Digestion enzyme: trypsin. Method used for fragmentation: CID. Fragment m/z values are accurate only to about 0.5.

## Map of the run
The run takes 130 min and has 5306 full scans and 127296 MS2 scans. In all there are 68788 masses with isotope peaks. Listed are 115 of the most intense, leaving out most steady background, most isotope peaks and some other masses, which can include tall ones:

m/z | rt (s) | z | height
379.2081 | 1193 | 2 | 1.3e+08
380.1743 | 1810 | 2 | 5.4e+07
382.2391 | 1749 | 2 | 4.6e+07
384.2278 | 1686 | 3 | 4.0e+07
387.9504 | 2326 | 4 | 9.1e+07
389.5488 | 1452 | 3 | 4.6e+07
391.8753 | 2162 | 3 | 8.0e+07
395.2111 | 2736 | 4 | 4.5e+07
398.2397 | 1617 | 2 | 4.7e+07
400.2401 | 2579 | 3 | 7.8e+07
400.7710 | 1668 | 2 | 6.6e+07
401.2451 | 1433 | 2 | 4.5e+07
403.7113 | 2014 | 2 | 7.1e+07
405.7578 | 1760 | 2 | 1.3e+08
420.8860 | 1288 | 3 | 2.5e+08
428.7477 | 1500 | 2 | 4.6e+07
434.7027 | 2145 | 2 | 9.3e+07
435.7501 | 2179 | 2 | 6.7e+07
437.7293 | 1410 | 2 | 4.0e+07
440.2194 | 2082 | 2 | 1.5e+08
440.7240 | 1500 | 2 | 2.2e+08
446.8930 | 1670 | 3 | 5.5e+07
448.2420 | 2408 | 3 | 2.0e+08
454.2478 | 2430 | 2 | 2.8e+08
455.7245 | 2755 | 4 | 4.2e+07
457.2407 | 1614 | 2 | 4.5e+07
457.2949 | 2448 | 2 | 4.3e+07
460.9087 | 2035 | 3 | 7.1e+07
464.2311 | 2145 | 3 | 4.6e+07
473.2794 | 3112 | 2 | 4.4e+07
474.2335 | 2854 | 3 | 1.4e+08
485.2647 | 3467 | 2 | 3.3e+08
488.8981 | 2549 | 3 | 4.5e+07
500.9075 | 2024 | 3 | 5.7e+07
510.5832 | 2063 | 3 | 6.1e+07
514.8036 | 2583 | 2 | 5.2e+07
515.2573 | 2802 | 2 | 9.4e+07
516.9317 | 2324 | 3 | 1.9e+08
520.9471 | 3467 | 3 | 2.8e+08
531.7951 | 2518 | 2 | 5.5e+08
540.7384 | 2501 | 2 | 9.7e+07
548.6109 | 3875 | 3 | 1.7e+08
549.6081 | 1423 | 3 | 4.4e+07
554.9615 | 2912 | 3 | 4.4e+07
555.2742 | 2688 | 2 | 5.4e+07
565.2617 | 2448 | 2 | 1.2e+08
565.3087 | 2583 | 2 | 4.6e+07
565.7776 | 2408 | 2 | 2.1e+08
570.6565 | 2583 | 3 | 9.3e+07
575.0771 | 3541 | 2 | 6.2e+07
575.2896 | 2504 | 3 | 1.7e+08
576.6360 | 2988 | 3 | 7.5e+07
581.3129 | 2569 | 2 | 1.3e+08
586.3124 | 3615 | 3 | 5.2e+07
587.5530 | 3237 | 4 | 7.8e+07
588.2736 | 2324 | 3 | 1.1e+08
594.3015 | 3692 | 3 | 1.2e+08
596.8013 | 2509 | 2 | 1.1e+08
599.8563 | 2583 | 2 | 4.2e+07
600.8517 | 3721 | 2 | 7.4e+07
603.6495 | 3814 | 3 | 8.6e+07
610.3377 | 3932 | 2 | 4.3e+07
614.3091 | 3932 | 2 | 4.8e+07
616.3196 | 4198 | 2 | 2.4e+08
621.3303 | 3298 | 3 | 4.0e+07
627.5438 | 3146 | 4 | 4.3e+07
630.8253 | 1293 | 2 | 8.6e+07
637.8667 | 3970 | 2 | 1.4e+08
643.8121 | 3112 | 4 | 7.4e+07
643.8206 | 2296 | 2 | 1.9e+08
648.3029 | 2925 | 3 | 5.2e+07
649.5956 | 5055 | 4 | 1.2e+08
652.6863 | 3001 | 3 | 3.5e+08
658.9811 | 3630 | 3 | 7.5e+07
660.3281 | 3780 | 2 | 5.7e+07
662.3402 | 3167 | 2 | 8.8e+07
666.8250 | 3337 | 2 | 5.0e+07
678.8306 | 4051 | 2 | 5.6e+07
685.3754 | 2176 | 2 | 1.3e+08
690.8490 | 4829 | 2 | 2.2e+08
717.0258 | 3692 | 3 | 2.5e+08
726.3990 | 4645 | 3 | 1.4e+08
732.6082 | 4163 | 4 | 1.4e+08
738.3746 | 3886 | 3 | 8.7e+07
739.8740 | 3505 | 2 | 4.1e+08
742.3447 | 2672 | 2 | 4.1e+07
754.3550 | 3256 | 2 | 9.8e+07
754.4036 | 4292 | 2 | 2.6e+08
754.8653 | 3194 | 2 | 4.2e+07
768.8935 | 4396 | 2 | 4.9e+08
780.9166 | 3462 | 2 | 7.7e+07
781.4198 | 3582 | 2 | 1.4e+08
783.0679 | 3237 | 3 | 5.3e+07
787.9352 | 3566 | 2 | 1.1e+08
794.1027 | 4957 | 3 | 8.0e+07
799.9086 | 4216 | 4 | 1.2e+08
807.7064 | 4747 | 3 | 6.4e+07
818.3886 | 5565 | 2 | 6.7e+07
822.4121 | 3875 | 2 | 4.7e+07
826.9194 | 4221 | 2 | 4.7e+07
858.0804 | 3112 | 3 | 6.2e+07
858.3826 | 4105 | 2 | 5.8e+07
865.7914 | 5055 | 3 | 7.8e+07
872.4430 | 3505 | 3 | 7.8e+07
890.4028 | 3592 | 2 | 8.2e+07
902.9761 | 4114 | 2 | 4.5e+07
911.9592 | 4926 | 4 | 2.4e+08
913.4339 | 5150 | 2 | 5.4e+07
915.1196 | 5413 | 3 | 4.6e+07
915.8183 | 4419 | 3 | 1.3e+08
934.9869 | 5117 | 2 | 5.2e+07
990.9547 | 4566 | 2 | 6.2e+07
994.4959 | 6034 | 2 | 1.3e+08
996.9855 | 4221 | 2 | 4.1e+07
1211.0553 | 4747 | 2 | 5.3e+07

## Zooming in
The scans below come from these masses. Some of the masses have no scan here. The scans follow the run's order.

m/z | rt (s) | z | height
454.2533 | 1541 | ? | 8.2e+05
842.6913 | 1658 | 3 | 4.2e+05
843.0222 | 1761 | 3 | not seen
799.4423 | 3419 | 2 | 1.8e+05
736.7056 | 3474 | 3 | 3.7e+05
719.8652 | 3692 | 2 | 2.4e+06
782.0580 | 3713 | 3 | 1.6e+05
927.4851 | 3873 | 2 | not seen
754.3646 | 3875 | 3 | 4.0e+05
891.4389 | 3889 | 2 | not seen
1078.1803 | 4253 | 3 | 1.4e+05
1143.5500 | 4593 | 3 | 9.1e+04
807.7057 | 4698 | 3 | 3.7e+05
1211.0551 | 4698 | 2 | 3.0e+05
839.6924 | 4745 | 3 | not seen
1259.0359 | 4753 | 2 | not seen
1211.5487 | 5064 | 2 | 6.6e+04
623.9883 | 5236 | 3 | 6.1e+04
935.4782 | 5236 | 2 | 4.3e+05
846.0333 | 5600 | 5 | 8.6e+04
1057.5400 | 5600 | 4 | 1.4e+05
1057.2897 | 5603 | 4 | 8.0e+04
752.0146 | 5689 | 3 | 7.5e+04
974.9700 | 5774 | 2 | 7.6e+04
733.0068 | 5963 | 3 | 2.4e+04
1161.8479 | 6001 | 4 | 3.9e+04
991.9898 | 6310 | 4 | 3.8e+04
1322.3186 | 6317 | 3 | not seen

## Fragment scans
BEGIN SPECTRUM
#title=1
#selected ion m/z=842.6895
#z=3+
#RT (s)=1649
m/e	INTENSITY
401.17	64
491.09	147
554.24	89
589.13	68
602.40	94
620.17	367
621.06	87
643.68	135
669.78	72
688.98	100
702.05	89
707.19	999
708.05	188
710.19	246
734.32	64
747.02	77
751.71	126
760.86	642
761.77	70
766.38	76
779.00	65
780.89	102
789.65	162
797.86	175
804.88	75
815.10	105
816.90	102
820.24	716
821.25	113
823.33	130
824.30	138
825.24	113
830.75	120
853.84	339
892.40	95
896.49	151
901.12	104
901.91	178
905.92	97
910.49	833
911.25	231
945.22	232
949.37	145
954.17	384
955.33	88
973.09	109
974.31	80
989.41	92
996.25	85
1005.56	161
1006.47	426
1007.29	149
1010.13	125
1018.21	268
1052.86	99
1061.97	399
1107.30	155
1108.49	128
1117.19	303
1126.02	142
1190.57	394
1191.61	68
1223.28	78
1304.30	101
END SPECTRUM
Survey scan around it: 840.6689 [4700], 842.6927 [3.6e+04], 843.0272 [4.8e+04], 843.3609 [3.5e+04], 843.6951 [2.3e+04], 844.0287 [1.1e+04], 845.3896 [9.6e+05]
Fragment annotation:
- 491.09: y4
- 620.17: y5 +E
- 707.19: y6 +S
- 820.24: y7 +L
- 949.37: y8 +E
- 1006.47: y9 +G
- 1107.30: y10 +T
- 554.24: y10^2
- 905.92: y16^2
- 1005.56: y18^2 +AQ
- 1304.30: b12
- 710.19: b13^2 +D
- 760.86: b14^2 +T
- 789.65: b15^2 +G
- 853.84: b16^2 +E
- 910.49: b17^2 +L
- 954.17: b18^2 +S
- 1018.21: b19^2 +E
- 1061.97: b20^2 +S
- 1126.02: b21^2 +Q
- 1190.57: b22^2 +E
- 643.68: b12-H2O^2
- 1052.86: b20-H2O^2
- 751.71: b14-H2O^2 or y20^3
- 621.06: y5+i
- 708.05: y6+i
- 821.25: y7+i
- 1007.29: y9+i
- 1108.49: y10+i
Ranking:
1. SGENEAQKEDSEDTGELSESQEK, 99%

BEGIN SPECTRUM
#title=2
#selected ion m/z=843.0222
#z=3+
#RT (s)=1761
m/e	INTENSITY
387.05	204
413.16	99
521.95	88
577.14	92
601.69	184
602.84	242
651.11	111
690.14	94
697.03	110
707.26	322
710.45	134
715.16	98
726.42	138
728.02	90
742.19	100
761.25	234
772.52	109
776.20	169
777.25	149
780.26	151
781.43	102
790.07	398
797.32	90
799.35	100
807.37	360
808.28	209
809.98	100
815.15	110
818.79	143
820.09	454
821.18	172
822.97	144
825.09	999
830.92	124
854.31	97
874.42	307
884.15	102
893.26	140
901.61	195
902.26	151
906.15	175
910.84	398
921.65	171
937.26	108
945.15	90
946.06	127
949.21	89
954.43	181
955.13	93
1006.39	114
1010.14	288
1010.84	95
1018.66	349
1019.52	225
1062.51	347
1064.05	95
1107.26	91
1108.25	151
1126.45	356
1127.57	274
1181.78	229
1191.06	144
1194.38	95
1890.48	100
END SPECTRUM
Relative to scan 1, the neutral mass is about 1.00 Da heavier. Shared peaks include that scan's b19^2, b21^2, b22^2, y6, y7, y8, y9 and y16^2.
Fragment annotation:
- 707.26: y6
- 820.09: y7 +L
- 949.21: y8 +E
- 1006.39: y9 +G
- 906.15: y16^2
- 761.25: b14^2
- 790.07: b15^2 +G
- 854.31: b16^2 +E
- 910.84: b17^2 +L
- 954.43: b18^2 +S
- 1018.66: b19^2 +E
- 1062.51: b20^2 +S
- 1126.45: b21^2 +Q
- 1191.06: b22^2 +E
- 602.84: y11-H2O^2
- 1010.14: b19-H2O^2
- 821.18: y7+i
Ranking:
1. SGEN[+0.9840]EAQKEDSEDTGELSESQEK, 60%
2. SGENEAQ[+0.9840]KEDSEDTGELSESQEK, 30%
The fragments leave the site open.

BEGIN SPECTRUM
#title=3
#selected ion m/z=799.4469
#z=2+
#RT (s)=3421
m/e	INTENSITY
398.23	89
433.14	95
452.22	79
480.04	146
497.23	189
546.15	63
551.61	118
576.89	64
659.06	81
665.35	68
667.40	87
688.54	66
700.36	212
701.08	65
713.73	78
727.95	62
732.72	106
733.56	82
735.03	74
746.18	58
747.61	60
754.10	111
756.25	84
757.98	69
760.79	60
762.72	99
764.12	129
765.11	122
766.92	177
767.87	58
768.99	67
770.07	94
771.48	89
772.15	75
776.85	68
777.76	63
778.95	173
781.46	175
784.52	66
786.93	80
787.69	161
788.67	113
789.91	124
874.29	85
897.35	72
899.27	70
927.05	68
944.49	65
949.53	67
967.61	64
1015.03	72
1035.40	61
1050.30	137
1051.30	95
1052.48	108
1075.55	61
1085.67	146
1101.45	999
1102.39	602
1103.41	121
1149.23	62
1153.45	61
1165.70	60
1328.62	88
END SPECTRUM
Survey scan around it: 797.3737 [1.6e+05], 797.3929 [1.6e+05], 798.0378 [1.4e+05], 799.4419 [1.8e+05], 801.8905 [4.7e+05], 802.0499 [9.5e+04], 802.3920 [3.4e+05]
Fragment annotation:
- 433.14: y4
- 546.15: y5 +L
- 1101.45: y10
- 1328.62: y12 +NL
- 700.36: y13^2 +A
- 497.23: b5
- 1052.48: b10
- 1165.70: b11 +L
- 1035.40: b10-NH3
- 1102.39: y10+i
Ranking:
1. VVANLPESELLGTQK, 99%

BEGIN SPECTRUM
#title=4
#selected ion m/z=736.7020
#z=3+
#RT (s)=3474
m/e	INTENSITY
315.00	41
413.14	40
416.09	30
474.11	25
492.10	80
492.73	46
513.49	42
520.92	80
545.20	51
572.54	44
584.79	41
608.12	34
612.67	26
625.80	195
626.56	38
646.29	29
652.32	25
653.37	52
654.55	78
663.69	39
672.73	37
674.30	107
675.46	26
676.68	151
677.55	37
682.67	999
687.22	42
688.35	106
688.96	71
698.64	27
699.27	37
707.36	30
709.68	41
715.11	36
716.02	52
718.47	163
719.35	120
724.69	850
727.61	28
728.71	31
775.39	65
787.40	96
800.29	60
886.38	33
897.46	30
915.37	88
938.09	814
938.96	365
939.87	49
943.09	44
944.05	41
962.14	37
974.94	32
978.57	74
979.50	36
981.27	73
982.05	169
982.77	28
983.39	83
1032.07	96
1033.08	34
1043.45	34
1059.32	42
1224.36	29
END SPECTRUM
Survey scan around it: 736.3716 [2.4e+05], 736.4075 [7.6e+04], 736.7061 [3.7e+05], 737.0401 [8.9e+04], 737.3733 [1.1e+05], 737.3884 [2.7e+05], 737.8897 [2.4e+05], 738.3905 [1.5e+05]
Fragment annotation:
- 674.30: y6
- 886.38: y8 +PD
- 983.39: y9 +P
- 492.10: y9^2
- 520.92: y10^2 +G
- 653.37: y12^2 +HQ
- 775.39: y14^2 +LM
- 938.09: y17^2 +PDL
- 625.80: y17^3
- 1032.07: y19^2 +TS
- 688.35: y19^3
- 545.20: b6
- 682.67: y19-H2O^3
- 675.46: y6+i
Ranking:
1. GSTSPDLLMHQGPPDTAEIIK with an M+1 precursor, 90%

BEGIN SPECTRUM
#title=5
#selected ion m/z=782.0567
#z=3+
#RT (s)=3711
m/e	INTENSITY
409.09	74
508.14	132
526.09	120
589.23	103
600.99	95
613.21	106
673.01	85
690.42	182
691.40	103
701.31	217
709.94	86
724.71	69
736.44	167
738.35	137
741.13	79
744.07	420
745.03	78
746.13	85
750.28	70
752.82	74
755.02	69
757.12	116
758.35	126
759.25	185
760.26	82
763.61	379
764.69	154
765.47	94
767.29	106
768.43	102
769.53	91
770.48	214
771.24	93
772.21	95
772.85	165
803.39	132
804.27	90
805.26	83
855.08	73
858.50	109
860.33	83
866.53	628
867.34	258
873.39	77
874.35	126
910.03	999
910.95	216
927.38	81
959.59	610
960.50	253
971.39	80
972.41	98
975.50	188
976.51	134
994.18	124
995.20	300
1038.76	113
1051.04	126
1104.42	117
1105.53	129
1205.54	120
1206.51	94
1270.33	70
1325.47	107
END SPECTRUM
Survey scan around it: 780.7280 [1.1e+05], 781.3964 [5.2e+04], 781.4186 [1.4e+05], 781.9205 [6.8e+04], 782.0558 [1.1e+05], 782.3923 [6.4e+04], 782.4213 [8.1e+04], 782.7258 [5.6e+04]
Fragment annotation:
- 927.38: y9
- 866.53: y16^2
- 910.03: y17^2 +S
- 959.59: y18^2 +V
- 995.20: y19^2 +A
- 1038.76: y20^2 +S
- 526.09: b7
- 613.21: b8 +S
- 873.39: b10 +PY
- 752.82: b16^2
- 409.09: b6-H2O
- 736.44: y14^2 or y7-NH3
- 744.07: b16-H2O^2 or y22^3
Ranking:
1. GGPGSAVSPYPSFNVSSDVAALHK, 90%

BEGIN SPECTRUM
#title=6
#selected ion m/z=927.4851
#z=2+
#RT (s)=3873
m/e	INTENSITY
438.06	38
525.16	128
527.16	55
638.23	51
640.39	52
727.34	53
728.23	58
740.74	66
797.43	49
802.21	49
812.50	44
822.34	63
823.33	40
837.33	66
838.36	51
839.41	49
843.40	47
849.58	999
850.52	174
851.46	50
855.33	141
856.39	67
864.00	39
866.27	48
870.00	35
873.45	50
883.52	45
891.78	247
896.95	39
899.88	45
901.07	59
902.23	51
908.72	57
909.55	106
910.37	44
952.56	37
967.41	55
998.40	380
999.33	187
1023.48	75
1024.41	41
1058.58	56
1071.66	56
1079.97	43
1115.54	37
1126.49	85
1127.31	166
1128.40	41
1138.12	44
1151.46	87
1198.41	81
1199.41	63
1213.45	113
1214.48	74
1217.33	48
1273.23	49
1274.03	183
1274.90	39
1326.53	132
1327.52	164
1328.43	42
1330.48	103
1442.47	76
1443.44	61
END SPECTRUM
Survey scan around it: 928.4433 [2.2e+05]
Fragment annotation:
- 802.21: y6
- 998.40: y8 +PV
- 1127.31: y9 +Q[+0.9840]
- 1327.52: y11 +LS
- 891.78: y15^2
- 527.16: b5
- 640.39: b6 +L
- 727.34: b7 +S
- 856.39: b8 +Q[+0.9840]
- 999.33: y8+i
- 1128.40: y9+i
- 1328.43: y11+i
Ranking:
1. ALQTILSQ[+0.9840]PVTYEAYR, 85%

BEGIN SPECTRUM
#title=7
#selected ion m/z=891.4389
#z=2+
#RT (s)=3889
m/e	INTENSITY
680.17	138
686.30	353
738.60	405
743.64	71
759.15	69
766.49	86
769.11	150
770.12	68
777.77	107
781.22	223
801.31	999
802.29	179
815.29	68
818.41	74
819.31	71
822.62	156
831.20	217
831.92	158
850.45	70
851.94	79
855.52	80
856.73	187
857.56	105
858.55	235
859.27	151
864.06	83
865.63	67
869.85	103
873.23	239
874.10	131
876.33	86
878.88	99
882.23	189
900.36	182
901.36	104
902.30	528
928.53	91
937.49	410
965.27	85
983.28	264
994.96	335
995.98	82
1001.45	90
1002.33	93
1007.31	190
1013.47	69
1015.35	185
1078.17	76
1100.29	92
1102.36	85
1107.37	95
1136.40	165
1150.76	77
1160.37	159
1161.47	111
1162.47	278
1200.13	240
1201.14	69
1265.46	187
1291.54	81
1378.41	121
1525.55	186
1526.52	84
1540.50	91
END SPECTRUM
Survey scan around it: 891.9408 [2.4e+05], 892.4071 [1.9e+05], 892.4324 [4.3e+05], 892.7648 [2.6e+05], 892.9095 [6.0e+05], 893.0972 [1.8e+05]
Fragment annotation:
- 680.17: y5
- 781.22: y6 +T
- 1007.31: y8 +LL
- 1136.40: y9 +E
- 1265.46: y10 +E
- 1378.41: y11 +L
- 1525.55: y12 +F
- 1001.45: b8
- 1102.36: b9 +T
- 876.33: y7-H2O
- 818.41: y13-H2O^2
- 882.23: precursor-H2O^2
- 1526.52: y12+i
Ranking:
1. KQFLEELLTTQ[+0.9840]C[+57.0215]DR, 95%

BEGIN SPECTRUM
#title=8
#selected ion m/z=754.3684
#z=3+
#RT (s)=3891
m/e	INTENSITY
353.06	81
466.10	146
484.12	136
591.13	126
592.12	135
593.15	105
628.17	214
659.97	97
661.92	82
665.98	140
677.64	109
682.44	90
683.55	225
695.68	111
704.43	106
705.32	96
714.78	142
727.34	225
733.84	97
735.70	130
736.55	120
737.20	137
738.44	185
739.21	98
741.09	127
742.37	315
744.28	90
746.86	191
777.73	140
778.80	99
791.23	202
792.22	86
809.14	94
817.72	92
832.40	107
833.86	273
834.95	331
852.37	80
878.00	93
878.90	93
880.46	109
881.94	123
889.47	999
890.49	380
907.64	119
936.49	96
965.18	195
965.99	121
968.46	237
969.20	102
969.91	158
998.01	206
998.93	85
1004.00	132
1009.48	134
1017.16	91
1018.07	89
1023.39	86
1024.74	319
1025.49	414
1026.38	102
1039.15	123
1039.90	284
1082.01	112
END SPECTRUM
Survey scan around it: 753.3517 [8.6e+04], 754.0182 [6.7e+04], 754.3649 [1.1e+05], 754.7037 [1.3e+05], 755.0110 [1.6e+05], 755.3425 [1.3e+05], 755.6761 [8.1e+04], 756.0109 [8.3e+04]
Fragment annotation:
- 791.23: y8
- 965.18: y10 +SS
- 1009.48: y20^2
- 665.98: b6
- 591.13: b11^2
- 735.70: b14^2 +N[+0.9840]SS
- 792.22: y8+i
Ranking:
1. KDSGDYTITAEN[+0.9840]SSGSKSATIK, 20%
2. KDSGDYTITAENSSGSKSATIK with an M+1 precursor, 20%
3. HSC[+57.0215]AARPSAGVGGSSSSLGSGSRK with an M+1 precursor, 5%

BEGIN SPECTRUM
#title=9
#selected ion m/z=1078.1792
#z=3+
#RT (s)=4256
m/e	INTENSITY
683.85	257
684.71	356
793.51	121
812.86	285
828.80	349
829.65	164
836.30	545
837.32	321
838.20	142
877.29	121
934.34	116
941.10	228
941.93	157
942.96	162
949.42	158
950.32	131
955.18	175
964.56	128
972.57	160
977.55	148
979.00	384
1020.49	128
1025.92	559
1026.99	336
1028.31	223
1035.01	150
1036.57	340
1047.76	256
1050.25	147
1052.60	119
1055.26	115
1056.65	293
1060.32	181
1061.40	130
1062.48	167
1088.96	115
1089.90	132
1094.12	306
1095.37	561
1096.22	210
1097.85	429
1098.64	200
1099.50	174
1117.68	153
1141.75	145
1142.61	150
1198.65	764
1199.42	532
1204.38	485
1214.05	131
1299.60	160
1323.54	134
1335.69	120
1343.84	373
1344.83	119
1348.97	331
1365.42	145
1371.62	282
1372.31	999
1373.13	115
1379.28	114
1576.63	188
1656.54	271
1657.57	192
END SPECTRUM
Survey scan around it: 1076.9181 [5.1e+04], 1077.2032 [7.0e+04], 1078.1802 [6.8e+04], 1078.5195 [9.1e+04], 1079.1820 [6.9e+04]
Fragment annotation:
- 836.30: y8
- 949.42: y9 +L
- 1062.48: y10 +I
- 1056.65: y21^2
- 1299.60: y25^2
- 1348.97: y26^2 +V
- 793.51: b14^2
- 1656.54: b15 +A
- 828.80: b15^2
- 877.29: b16^2 +P
- 942.96: b17^2 +M
- 1198.65: b22^2
- 837.32: y8+i
- 1657.57: b15+i
Ranking:
1. DC[+57.0215]FIVYQGHHGDVGAPMADVILPGAAYTEK with an M+1 precursor, 85%

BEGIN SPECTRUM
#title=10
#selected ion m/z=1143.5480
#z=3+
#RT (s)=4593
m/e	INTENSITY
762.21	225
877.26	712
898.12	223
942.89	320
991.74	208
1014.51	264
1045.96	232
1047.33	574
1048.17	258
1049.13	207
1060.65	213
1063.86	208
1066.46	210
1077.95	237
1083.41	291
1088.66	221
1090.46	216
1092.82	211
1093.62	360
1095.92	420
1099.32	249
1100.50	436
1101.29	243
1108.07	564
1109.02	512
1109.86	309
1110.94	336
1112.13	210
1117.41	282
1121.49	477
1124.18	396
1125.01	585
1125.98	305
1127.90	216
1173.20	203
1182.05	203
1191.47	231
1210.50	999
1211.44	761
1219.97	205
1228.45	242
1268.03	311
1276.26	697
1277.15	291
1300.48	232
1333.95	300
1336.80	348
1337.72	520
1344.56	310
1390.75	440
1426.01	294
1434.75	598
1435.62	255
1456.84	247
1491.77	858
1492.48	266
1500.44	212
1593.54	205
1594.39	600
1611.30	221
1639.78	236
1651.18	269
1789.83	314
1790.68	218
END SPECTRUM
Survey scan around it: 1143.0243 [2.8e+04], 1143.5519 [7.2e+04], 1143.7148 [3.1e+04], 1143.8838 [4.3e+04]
Fragment annotation:
- 762.21: y7
- 877.26: y8 +D
- 1047.33: y10 +GI
- 1210.50: y11 +Y
- 898.12: y17^2
- 1593.54: y29^2
- 1789.83: b16
- 1191.47: b21^2
- 1219.97: b22^2 +G
- 1276.26: b23^2 +I
- 1333.95: b24^2 +D
- 1434.75: b26^2 +AM
- 1491.77: b27^2 +N
- 1182.05: b21-H2O^2
- 1048.17: y10+i
- 1211.44: y11+i
- 1790.68: b16+i
Ranking:
1. LQEESDLELAKETFGVNNTVYGIDAMNPSSR with an M+1 precursor, 35%
2. LQEESDLELAKETFGVN[+0.9840]NTVYGIDAMNPSSR, 25%
3. LQEESDLELAKETFGVNN[+0.9840]TVYGIDAMNPSSR, 25%

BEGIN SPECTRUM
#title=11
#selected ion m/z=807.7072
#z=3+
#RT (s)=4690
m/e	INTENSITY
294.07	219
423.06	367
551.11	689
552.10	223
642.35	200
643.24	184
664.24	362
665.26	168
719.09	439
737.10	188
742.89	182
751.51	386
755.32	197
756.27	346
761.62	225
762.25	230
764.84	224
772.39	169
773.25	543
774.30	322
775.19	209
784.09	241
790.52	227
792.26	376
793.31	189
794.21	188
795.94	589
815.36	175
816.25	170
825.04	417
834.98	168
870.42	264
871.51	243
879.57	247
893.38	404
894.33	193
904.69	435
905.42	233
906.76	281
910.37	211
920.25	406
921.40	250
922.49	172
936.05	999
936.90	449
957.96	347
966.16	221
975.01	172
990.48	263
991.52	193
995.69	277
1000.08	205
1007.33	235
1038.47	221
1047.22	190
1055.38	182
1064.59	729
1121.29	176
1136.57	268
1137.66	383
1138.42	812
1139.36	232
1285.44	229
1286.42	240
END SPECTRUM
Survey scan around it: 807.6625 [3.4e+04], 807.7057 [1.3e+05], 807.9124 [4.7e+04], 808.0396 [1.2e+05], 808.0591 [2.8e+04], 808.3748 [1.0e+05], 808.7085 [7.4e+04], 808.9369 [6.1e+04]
Fragment annotation:
- 294.07: y2 +FK
- 423.06: y3 +E
- 551.11: y4 +Q
- 664.24: y5 +I
- 792.26: y6 +Q
- 893.38: y7 +T
- 1136.57: y9 +DQ
- 642.35: y10^2 +F
- 751.51: y12^2 +SM
- 825.04: y13^2 +F
- 975.01: y16^2 +SNV
- 1047.22: y18^2 +GS
- 773.25: b9
- 920.25: b10 +F
- 1007.33: b11 +S
- 1285.44: b13 +MF
- 764.84: b15^2 +DQ
- 815.36: b16^2 +T
- 879.57: b17^2 +Q
- 936.05: b18^2 +I
- 1000.08: b19^2 +Q
- 1064.59: b20^2 +E
- 755.32: b9-H2O
- 870.42: b17-H2O^2
- 1055.38: b20-H2O^2
- 1138.42: b12 or b21^2
- 552.10: y4+i
- 665.26: y5+i
- 774.30: b9+i
- 793.31: y6+i
- 894.33: y7+i
- 921.40: b10+i
Ranking:
1. AGAEGSSNVFSMFDQTQIQEFK, 99%

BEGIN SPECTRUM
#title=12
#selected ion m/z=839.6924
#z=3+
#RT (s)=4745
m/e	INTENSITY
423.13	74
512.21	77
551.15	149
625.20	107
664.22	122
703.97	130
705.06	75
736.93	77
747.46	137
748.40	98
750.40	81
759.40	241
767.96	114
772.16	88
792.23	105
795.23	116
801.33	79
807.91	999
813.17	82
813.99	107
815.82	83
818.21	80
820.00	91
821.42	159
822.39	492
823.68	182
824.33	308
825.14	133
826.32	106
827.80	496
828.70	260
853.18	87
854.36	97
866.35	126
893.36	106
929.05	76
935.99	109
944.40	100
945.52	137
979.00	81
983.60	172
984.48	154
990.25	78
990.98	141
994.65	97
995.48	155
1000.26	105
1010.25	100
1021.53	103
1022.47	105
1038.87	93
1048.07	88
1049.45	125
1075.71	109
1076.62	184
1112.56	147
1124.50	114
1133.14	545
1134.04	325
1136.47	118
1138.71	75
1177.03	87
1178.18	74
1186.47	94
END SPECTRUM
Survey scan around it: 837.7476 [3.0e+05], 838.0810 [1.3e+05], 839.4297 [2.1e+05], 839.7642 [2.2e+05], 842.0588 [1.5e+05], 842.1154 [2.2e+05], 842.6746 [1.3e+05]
Fragment annotation:
- 423.13: y3 +EFK
- 551.15: y4 +Q
- 664.22: y5 +I
- 792.23: y6 +Q
- 893.36: y7 +T
- 1021.53: y8 +Q
- 1136.47: y9 +D
- 759.40: y12^2 +SM[+15.9949]F
- 853.18: b9
- 1000.26: b10 +F
- 1048.07: b19^2
- 1112.56: b20^2 +E
- 1177.03: b21-H2O^2
Ranking:
1. AGAEGS[+79.9663]SNVFSM[+15.9949]FDQTQIQEFK, 40%
2. AGAEGSS[+79.9663]NVFSM[+15.9949]FDQTQIQEFK, 40%
The fragments leave the site open.

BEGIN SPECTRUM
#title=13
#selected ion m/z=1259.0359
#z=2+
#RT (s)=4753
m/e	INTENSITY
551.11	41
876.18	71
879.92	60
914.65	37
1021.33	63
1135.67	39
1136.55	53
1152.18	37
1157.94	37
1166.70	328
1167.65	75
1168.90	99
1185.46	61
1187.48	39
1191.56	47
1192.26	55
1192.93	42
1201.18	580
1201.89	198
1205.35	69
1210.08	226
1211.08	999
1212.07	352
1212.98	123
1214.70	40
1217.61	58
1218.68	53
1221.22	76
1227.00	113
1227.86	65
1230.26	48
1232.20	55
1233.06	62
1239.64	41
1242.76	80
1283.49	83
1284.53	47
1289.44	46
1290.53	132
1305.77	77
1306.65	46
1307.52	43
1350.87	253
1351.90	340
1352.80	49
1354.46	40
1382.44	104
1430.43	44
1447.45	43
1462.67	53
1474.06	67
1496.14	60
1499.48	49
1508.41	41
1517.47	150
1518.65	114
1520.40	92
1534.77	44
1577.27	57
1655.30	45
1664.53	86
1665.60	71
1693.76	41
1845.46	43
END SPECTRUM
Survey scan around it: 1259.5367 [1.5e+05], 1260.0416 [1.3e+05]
Fragment annotation:
- 551.11: y4
- 1021.33: y8
- 1283.49: y10 +FD
- 1430.43: y11 +M[+15.9949]
- 1517.47: y12 +S
- 1664.53: y13 +F
- 876.18: y7-NH3
- 1499.48: y12-H2O
- 1210.08: precursor-H3PO4^2
- 1284.53: y10+i
- 1518.65: y12+i
- 1665.60: y13+i
Ranking:
1. AGAEGSS[+79.9663]NVFSM[+15.9949]FDQTQIQEFK, 40%
2. AGAEGS[+79.9663]SNVFSM[+15.9949]FDQTQIQEFK, 35%
The fragments leave the site open.

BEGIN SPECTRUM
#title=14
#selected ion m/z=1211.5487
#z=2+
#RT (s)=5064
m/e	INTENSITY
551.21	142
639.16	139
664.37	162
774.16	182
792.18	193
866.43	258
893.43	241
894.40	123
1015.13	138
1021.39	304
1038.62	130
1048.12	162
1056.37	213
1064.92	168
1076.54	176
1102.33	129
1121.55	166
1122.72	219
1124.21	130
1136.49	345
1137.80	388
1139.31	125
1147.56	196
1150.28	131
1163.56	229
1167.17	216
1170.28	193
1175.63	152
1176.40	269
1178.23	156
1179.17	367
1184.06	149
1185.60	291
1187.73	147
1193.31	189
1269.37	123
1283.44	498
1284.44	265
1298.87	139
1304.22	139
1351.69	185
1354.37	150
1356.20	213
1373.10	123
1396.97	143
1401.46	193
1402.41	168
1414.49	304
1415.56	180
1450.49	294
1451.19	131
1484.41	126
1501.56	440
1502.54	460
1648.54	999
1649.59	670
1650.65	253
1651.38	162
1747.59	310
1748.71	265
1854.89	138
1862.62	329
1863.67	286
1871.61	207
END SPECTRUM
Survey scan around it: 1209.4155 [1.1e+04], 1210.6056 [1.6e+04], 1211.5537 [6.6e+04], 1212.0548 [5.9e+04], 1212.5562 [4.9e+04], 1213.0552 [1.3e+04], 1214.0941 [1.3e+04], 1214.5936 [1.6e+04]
Relative to scan 11, this peptide measures about 0.98 Da heavier. The peaks in common include that scan's y4, y5, y6, y7 and y9.
Fragment annotation:
- 551.21: y4
- 664.37: y5 +I
- 792.18: y6 +Q
- 893.43: y7 +T
- 1021.39: y8 +Q
- 1136.49: y9 +D
- 1283.44: y10 +F
- 1414.49: y11 +M
- 1501.56: y12 +S
- 1648.54: y13 +F
- 1747.59: y14 +V
- 1862.62: y15 +N[+0.9840]
- 1147.56: y20^2
- 774.16: b9
- 1139.31: b12 +FSM
- 1401.46: b14 +FD
- 1871.61: b18
- 1269.37: b13-NH3
- 894.40: y7+i
- 1284.44: y10+i
- 1402.41: b14+i
- 1415.56: y11+i
- 1502.54: y12+i
- 1649.59: y13+i
- 1748.71: y14+i
- 1863.67: y15+i
Ranking:
1. AGAEGSSN[+0.9840]VFSMFDQTQIQEFK, 90%

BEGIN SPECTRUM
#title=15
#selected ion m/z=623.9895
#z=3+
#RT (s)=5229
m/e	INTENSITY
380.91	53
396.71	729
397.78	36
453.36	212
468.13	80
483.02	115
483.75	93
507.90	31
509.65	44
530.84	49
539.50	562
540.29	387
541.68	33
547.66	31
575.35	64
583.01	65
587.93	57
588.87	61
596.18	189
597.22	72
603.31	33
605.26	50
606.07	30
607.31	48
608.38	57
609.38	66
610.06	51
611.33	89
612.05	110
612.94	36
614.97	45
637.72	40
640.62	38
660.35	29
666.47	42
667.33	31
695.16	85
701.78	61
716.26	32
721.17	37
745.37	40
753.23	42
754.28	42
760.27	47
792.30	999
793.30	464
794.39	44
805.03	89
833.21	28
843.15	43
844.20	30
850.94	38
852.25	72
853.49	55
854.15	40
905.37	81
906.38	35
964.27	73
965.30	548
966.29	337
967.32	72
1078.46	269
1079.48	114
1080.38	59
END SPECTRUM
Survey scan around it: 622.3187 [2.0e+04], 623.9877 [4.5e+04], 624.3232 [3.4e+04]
Fragment annotation:
- 468.13: y4
- 596.18: y6 +GA
- 695.16: y7 +V
- 792.30: y8 +P
- 396.71: y8^2
- 905.37: y9 +L
- 453.36: y9^2
- 509.65: y10^2 +I
- 575.35: y11^2 +M
- 721.17: b6
- 852.25: b7 +M
- 965.30: b8 +I
- 483.02: b8^2
- 1078.46: b9 +L
- 539.50: b9^2
- 637.72: b11^2 +PV
- 701.78: b13^2 +GA
- 597.22: y6+i
- 793.30: y8+i
- 906.38: y9+i
- 966.29: b8+i
- 1079.48: b9+i
Ranking:
1. LAMQ[+0.9840]EFMILPVGASSFK, 90%

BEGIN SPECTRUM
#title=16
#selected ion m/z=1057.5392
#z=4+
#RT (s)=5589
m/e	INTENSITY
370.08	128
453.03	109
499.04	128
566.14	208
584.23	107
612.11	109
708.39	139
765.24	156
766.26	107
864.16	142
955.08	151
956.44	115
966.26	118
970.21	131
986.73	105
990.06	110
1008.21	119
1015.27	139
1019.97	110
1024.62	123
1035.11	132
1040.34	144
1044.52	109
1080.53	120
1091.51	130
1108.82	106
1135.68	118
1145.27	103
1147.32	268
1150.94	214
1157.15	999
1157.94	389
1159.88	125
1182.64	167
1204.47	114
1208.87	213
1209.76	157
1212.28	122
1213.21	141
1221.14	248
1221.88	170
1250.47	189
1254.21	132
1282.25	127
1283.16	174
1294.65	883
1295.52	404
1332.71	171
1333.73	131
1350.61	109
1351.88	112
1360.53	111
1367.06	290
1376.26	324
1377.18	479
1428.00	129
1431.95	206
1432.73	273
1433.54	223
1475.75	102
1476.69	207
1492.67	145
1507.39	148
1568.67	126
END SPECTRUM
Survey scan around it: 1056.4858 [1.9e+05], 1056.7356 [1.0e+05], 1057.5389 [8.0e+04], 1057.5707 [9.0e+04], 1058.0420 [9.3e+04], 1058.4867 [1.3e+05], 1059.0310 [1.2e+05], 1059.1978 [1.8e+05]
Fragment annotation:
- 708.39: y6
- 765.24: y7 +G
- 1080.53: y10 +DEA
- 1015.27: y17^2
- 1208.87: y20^2 +QQM
- 1282.25: y21^2 +F
- 1332.71: y22^2 +T
- 1376.26: y23^2 +S
- 1432.73: y24^2 +L
- 1476.69: y25^2 +S
- 1568.67: y27^2 +LA
- 1250.47: y33^3
- 1091.51: b10
- 1475.75: b14
- 970.21: b18^2
- 1428.00: b25^2
- 1492.67: b26^2 +E
Ranking:
1. KYSVWIGGSILASLSTFQQMWITKQEYDEAGPSIVHR with an M+1 precursor, 80%

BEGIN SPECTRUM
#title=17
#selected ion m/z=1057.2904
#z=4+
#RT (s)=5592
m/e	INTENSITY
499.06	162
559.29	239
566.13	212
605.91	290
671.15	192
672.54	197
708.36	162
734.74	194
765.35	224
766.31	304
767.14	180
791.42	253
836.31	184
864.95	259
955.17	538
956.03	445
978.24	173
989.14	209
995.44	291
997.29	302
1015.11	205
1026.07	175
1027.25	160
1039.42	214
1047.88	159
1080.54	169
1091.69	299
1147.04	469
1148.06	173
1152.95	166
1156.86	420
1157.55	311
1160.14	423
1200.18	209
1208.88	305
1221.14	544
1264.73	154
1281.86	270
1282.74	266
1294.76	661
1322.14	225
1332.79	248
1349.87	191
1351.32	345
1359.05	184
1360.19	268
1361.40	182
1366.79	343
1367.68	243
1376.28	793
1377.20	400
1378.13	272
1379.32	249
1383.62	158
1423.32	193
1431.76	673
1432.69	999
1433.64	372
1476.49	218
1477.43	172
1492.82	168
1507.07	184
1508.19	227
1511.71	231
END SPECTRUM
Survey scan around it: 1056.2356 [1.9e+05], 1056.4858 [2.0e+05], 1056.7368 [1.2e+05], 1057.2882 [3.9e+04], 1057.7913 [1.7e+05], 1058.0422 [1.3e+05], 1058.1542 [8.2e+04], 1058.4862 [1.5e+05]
Fragment annotation:
- 708.36: y6
- 765.35: y7 +G
- 836.31: y8 +A
- 1015.11: y17^2
- 1208.88: y20^2 +QQM
- 1332.79: y22^2 +TF
- 1376.28: y23^2 +S
- 1432.69: y24^2 +L
- 1476.49: y25^2 +S
- 1511.71: y26^2 +A
- 1366.79: y36^3
- 1091.69: b10
- 995.44: b26^3
- 1351.32: b36^3
- 1080.54: y10 or y18^2
Ranking:
1. KYSVWIGGSILASLSTFQQMWITKQEYDEAGPSIVHR, 99%

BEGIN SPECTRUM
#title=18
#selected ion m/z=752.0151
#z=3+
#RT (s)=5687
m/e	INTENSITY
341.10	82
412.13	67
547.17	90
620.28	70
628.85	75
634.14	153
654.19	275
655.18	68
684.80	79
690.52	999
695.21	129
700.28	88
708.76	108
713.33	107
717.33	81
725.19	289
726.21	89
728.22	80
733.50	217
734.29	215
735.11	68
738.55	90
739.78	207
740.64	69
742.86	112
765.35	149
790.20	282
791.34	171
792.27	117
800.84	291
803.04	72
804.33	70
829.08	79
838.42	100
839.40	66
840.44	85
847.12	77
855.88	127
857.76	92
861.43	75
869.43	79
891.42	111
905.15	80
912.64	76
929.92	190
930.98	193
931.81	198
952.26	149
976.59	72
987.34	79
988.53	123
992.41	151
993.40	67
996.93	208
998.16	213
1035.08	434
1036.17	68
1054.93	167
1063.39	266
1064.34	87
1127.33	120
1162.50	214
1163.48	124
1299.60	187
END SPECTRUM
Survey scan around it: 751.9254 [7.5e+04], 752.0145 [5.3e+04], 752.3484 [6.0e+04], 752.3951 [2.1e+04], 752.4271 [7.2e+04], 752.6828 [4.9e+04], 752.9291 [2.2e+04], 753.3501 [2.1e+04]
Fragment annotation:
- 654.19: y5
- 725.19: y6 +A
- 838.42: y7 +L
- 998.16: y8 +C[+57.0215]
- 1127.33: y9 +E
- 855.88: y14^2
- 912.64: y15^2 +L
- 976.59: y16^2 +Q
- 628.85: b12^2
- 708.76: b13^2 +C[+57.0215]
- 765.35: b14^2 +L
- 800.84: b15^2 +A
- 857.76: b16^2 +N
- 931.81: b17^2 +F
- 996.93: b18^2 +M
- 655.18: y5+i
- 726.21: y6+i
- 839.40: y7+i
Ranking:
1. GSGTQLFDHIAEC[+57.0215]LANFMDK, 99%

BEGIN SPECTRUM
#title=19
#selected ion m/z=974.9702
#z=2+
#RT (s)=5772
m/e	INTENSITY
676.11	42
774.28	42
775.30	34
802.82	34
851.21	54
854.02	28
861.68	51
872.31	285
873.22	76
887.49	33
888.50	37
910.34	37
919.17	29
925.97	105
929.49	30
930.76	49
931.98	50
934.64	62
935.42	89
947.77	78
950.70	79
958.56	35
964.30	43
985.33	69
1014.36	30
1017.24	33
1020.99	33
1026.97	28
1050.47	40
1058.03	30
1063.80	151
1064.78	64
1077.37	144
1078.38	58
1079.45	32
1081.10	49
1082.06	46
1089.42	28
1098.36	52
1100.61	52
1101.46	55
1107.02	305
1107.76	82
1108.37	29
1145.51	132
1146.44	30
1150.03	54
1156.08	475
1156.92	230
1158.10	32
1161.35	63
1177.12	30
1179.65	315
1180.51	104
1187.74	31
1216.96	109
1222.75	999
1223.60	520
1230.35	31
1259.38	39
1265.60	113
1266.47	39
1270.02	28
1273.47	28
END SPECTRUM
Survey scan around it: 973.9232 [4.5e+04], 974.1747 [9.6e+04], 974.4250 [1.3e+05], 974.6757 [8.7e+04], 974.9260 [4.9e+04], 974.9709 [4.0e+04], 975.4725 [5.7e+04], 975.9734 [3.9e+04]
Fragment annotation:
- 676.11: y6
- 872.31: y8 +PV
- 985.33: y9 +L
- 1098.36: y10 +I
- 851.21: b7
- 964.30: b8 +I
- 1077.37: b9 +L
- 1273.47: b11 +PV
- 774.28: y8-H3PO4
- 887.49: y9-H3PO4
- 925.97: precursor-H3PO4^2
- 873.22: y8+i
- 1078.38: b9+i
Ranking:
1. LAMQEFMILPVGAS[+79.9663]SFK, 25%
2. LAMQEFMILPVGASS[+79.9663]FK, 20%
The fragments leave the site open.

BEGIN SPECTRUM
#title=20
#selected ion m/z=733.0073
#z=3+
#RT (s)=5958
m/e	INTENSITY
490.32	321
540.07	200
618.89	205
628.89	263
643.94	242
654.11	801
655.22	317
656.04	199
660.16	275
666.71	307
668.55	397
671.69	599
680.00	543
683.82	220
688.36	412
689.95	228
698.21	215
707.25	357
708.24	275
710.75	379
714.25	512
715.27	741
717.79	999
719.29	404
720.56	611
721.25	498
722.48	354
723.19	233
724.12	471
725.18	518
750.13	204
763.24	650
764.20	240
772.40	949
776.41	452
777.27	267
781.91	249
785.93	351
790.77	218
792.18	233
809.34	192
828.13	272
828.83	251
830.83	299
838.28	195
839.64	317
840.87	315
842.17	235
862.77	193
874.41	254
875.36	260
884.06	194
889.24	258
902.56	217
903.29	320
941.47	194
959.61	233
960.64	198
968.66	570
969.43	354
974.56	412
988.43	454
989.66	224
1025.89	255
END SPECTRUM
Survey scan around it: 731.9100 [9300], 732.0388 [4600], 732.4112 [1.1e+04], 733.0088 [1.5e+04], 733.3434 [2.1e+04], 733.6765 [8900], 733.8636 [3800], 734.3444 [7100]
Against scan 18, this peptide measures about 57.02 Da lighter. Shared peaks include that scan's b12^2, y5, y6 and y7. Shifted by that mass, divided by the ion's charge: that scan's b15^2 to 772.40, b17^2 to 903.29, b18^2 to 968.66, y8 to 941.47, y15^2 to 884.06.
Fragment annotation:
- 540.07: y4
- 654.11: y5 +N
- 725.18: y6 +A
- 838.28: y7 +L
- 941.47: y8 +C
- 884.06: y15^2
- 714.25: y19^3
- 628.89: b12^2
- 772.40: b15^2 +CLA
- 903.29: b17^2 +NF
- 968.66: b18^2 +M
- 1025.89: b19^2 +D
- 959.61: b18-H2O^2
- 655.22: y5+i
Ranking:
1. GSGTQLFDHIAECLANFMDK, 85%

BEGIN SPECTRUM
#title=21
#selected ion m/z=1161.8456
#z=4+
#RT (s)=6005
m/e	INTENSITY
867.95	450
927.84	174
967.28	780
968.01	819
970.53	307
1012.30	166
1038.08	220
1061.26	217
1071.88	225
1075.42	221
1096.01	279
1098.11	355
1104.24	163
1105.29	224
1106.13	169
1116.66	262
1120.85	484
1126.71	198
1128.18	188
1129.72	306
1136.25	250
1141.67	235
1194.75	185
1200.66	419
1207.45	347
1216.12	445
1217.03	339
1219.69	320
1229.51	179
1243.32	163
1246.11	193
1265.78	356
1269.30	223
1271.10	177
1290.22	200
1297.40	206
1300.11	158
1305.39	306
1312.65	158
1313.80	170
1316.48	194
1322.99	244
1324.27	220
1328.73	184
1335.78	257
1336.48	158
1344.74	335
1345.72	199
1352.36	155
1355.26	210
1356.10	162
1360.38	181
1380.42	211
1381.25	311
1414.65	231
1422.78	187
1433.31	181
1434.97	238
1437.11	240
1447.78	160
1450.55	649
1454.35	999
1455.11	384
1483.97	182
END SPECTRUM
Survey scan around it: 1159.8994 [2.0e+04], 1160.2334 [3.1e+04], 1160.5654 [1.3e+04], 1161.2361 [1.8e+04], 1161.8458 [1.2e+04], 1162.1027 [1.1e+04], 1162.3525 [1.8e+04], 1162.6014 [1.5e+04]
Fragment annotation:
- 1129.72: y9
- 970.53: y16^2
- 1216.12: y20^2
- 1265.78: y21^2 +V
- 1316.48: y22^2 +T
- 1344.74: y23^2 +G
- 1380.42: y24^2 +A
- 1098.11: b20-H2O^2
Ranking:
1. TNIPFLQNVLNNQQFLAGTVDTQFIDENPELFQLRPAQNR with an M+1 precursor, 25%
2. TN[+0.9840]IPFLQNVLNNQQFLAGTVDTQFIDENPELFQLRPAQNR, 10%
3. TNIPFLQN[+0.9840]VLNNQQFLAGTVDTQFIDENPELFQLRPAQNR, 5%

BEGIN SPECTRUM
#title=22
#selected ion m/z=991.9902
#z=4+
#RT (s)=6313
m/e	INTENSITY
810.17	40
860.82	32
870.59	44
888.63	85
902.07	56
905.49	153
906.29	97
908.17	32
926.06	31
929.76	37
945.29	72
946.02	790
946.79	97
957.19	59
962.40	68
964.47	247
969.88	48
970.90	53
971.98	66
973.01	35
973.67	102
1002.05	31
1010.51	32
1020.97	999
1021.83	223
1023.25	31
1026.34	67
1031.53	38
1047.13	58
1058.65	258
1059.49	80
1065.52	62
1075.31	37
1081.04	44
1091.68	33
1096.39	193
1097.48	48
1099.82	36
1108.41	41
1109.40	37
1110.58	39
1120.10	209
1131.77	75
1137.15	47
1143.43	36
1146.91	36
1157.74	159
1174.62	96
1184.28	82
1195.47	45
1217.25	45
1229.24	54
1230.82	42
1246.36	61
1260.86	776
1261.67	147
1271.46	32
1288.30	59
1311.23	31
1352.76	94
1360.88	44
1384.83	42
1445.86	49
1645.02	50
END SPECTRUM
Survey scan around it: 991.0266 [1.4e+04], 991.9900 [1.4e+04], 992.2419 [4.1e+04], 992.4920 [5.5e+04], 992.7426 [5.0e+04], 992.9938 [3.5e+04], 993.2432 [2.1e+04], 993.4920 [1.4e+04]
Fragment annotation:
- 1352.76: y21^2
- 1020.97: y24^3 +GIW
- 1120.10: y27^3 +ALL
- 1260.86: y31^3
- 905.49: b9
- 962.40: b10 +G
- 1058.65: b11-NH3 or y25^3
- 1096.39: b19^2 or y26^3
- 1157.74: y18^2 or y28^3
Ranking:
1. NAPVLLALLGIWYINC[+57.0215]YGC[+57.0215]ETHALLPYDQYMHR, 90%

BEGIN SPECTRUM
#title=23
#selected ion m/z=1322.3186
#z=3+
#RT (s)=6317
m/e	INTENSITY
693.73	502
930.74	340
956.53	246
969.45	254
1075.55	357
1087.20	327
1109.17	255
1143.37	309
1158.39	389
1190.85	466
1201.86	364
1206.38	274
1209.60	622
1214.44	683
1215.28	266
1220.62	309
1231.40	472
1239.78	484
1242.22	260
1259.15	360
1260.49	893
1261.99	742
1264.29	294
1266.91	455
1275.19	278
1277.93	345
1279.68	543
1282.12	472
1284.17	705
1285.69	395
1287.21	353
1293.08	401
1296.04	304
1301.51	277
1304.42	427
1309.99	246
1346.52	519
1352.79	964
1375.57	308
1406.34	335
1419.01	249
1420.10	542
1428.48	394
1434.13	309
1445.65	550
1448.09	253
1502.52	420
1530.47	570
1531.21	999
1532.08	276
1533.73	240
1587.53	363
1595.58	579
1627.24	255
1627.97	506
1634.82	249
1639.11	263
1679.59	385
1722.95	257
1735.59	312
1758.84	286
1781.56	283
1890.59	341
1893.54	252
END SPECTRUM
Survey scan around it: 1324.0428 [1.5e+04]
Fragment annotation:
- 1214.44: y19^2
- 1352.79: y21^2 +YI
- 1445.65: y22^2 +W
- 1502.52: y23^2 +I
- 1587.53: y25^2 +LG
- 1679.59: y27^2 +AL
- 1890.59: y31^2
- 1075.55: b11
- 1264.29: b32^3
- 1634.82: y26-H2O^2 or b15-NH3
Ranking:
1. NAPVLLALLGIWYINC[+57.0215]YGC[+57.0215]ETHALLPYDQYMHR, 90%

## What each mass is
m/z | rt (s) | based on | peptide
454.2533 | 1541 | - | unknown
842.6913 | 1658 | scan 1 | SGENEAQKEDSEDTGELSESQEK
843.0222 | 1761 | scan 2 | SGEN[+0.9840]EAQKEDSEDTGELSESQEK (site uncertain)
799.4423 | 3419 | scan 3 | VVANLPESELLGTQK
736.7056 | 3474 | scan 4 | GSTSPDLLMHQGPPDTAEIIK with an M+1 precursor
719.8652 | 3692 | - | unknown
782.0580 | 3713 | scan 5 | GGPGSAVSPYPSFNVSSDVAALHK
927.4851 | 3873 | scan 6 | ALQTILSQ[+0.9840]PVTYEAYR
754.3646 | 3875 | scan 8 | KDSGDYTITAEN[+0.9840]SSGSKSATIK (only a guess)
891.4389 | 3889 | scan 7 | KQFLEELLTTQ[+0.9840]C[+57.0215]DR
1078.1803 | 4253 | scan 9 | DC[+57.0215]FIVYQGHHGDVGAPMADVILPGAAYTEK with an M+1 precursor
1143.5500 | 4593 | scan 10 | LQEESDLELAKETFGVNNTVYGIDAMNPSSR with an M+1 precursor (modification uncertain)
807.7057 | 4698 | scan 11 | AGAEGSSNVFSMFDQTQIQEFK
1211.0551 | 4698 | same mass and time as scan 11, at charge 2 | AGAEGSSNVFSMFDQTQIQEFK
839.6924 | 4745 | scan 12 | AGAEGS[+79.9663]SNVFSM[+15.9949]FDQTQIQEFK (only a guess)
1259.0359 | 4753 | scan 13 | AGAEGSS[+79.9663]NVFSM[+15.9949]FDQTQIQEFK (only a guess)
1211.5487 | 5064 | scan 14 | AGAEGSSN[+0.9840]VFSMFDQTQIQEFK
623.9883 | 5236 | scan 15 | LAMQ[+0.9840]EFMILPVGASSFK
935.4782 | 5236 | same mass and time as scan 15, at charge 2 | LAMQ[+0.9840]EFMILPVGASSFK
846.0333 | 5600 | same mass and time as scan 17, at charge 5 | KYSVWIGGSILASLSTFQQMWITKQEYDEAGPSIVHR
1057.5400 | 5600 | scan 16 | KYSVWIGGSILASLSTFQQMWITKQEYDEAGPSIVHR with an M+1 precursor (uncertain)
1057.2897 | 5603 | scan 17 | KYSVWIGGSILASLSTFQQMWITKQEYDEAGPSIVHR
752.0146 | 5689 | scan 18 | GSGTQLFDHIAEC[+57.0215]LANFMDK
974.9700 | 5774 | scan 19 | LAMQEFMILPVGAS[+79.9663]SFK (only a guess)
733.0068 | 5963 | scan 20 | GSGTQLFDHIAECLANFMDK
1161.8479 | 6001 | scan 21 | TNIPFLQNVLNNQQFLAGTVDTQFIDENPELFQLRPAQNR with an M+1 precursor (only a guess)
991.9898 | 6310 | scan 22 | NAPVLLALLGIWYINC[+57.0215]YGC[+57.0215]ETHALLPYDQYMHR
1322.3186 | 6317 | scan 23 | NAPVLLALLGIWYINC[+57.0215]YGC[+57.0215]ETHALLPYDQYMHR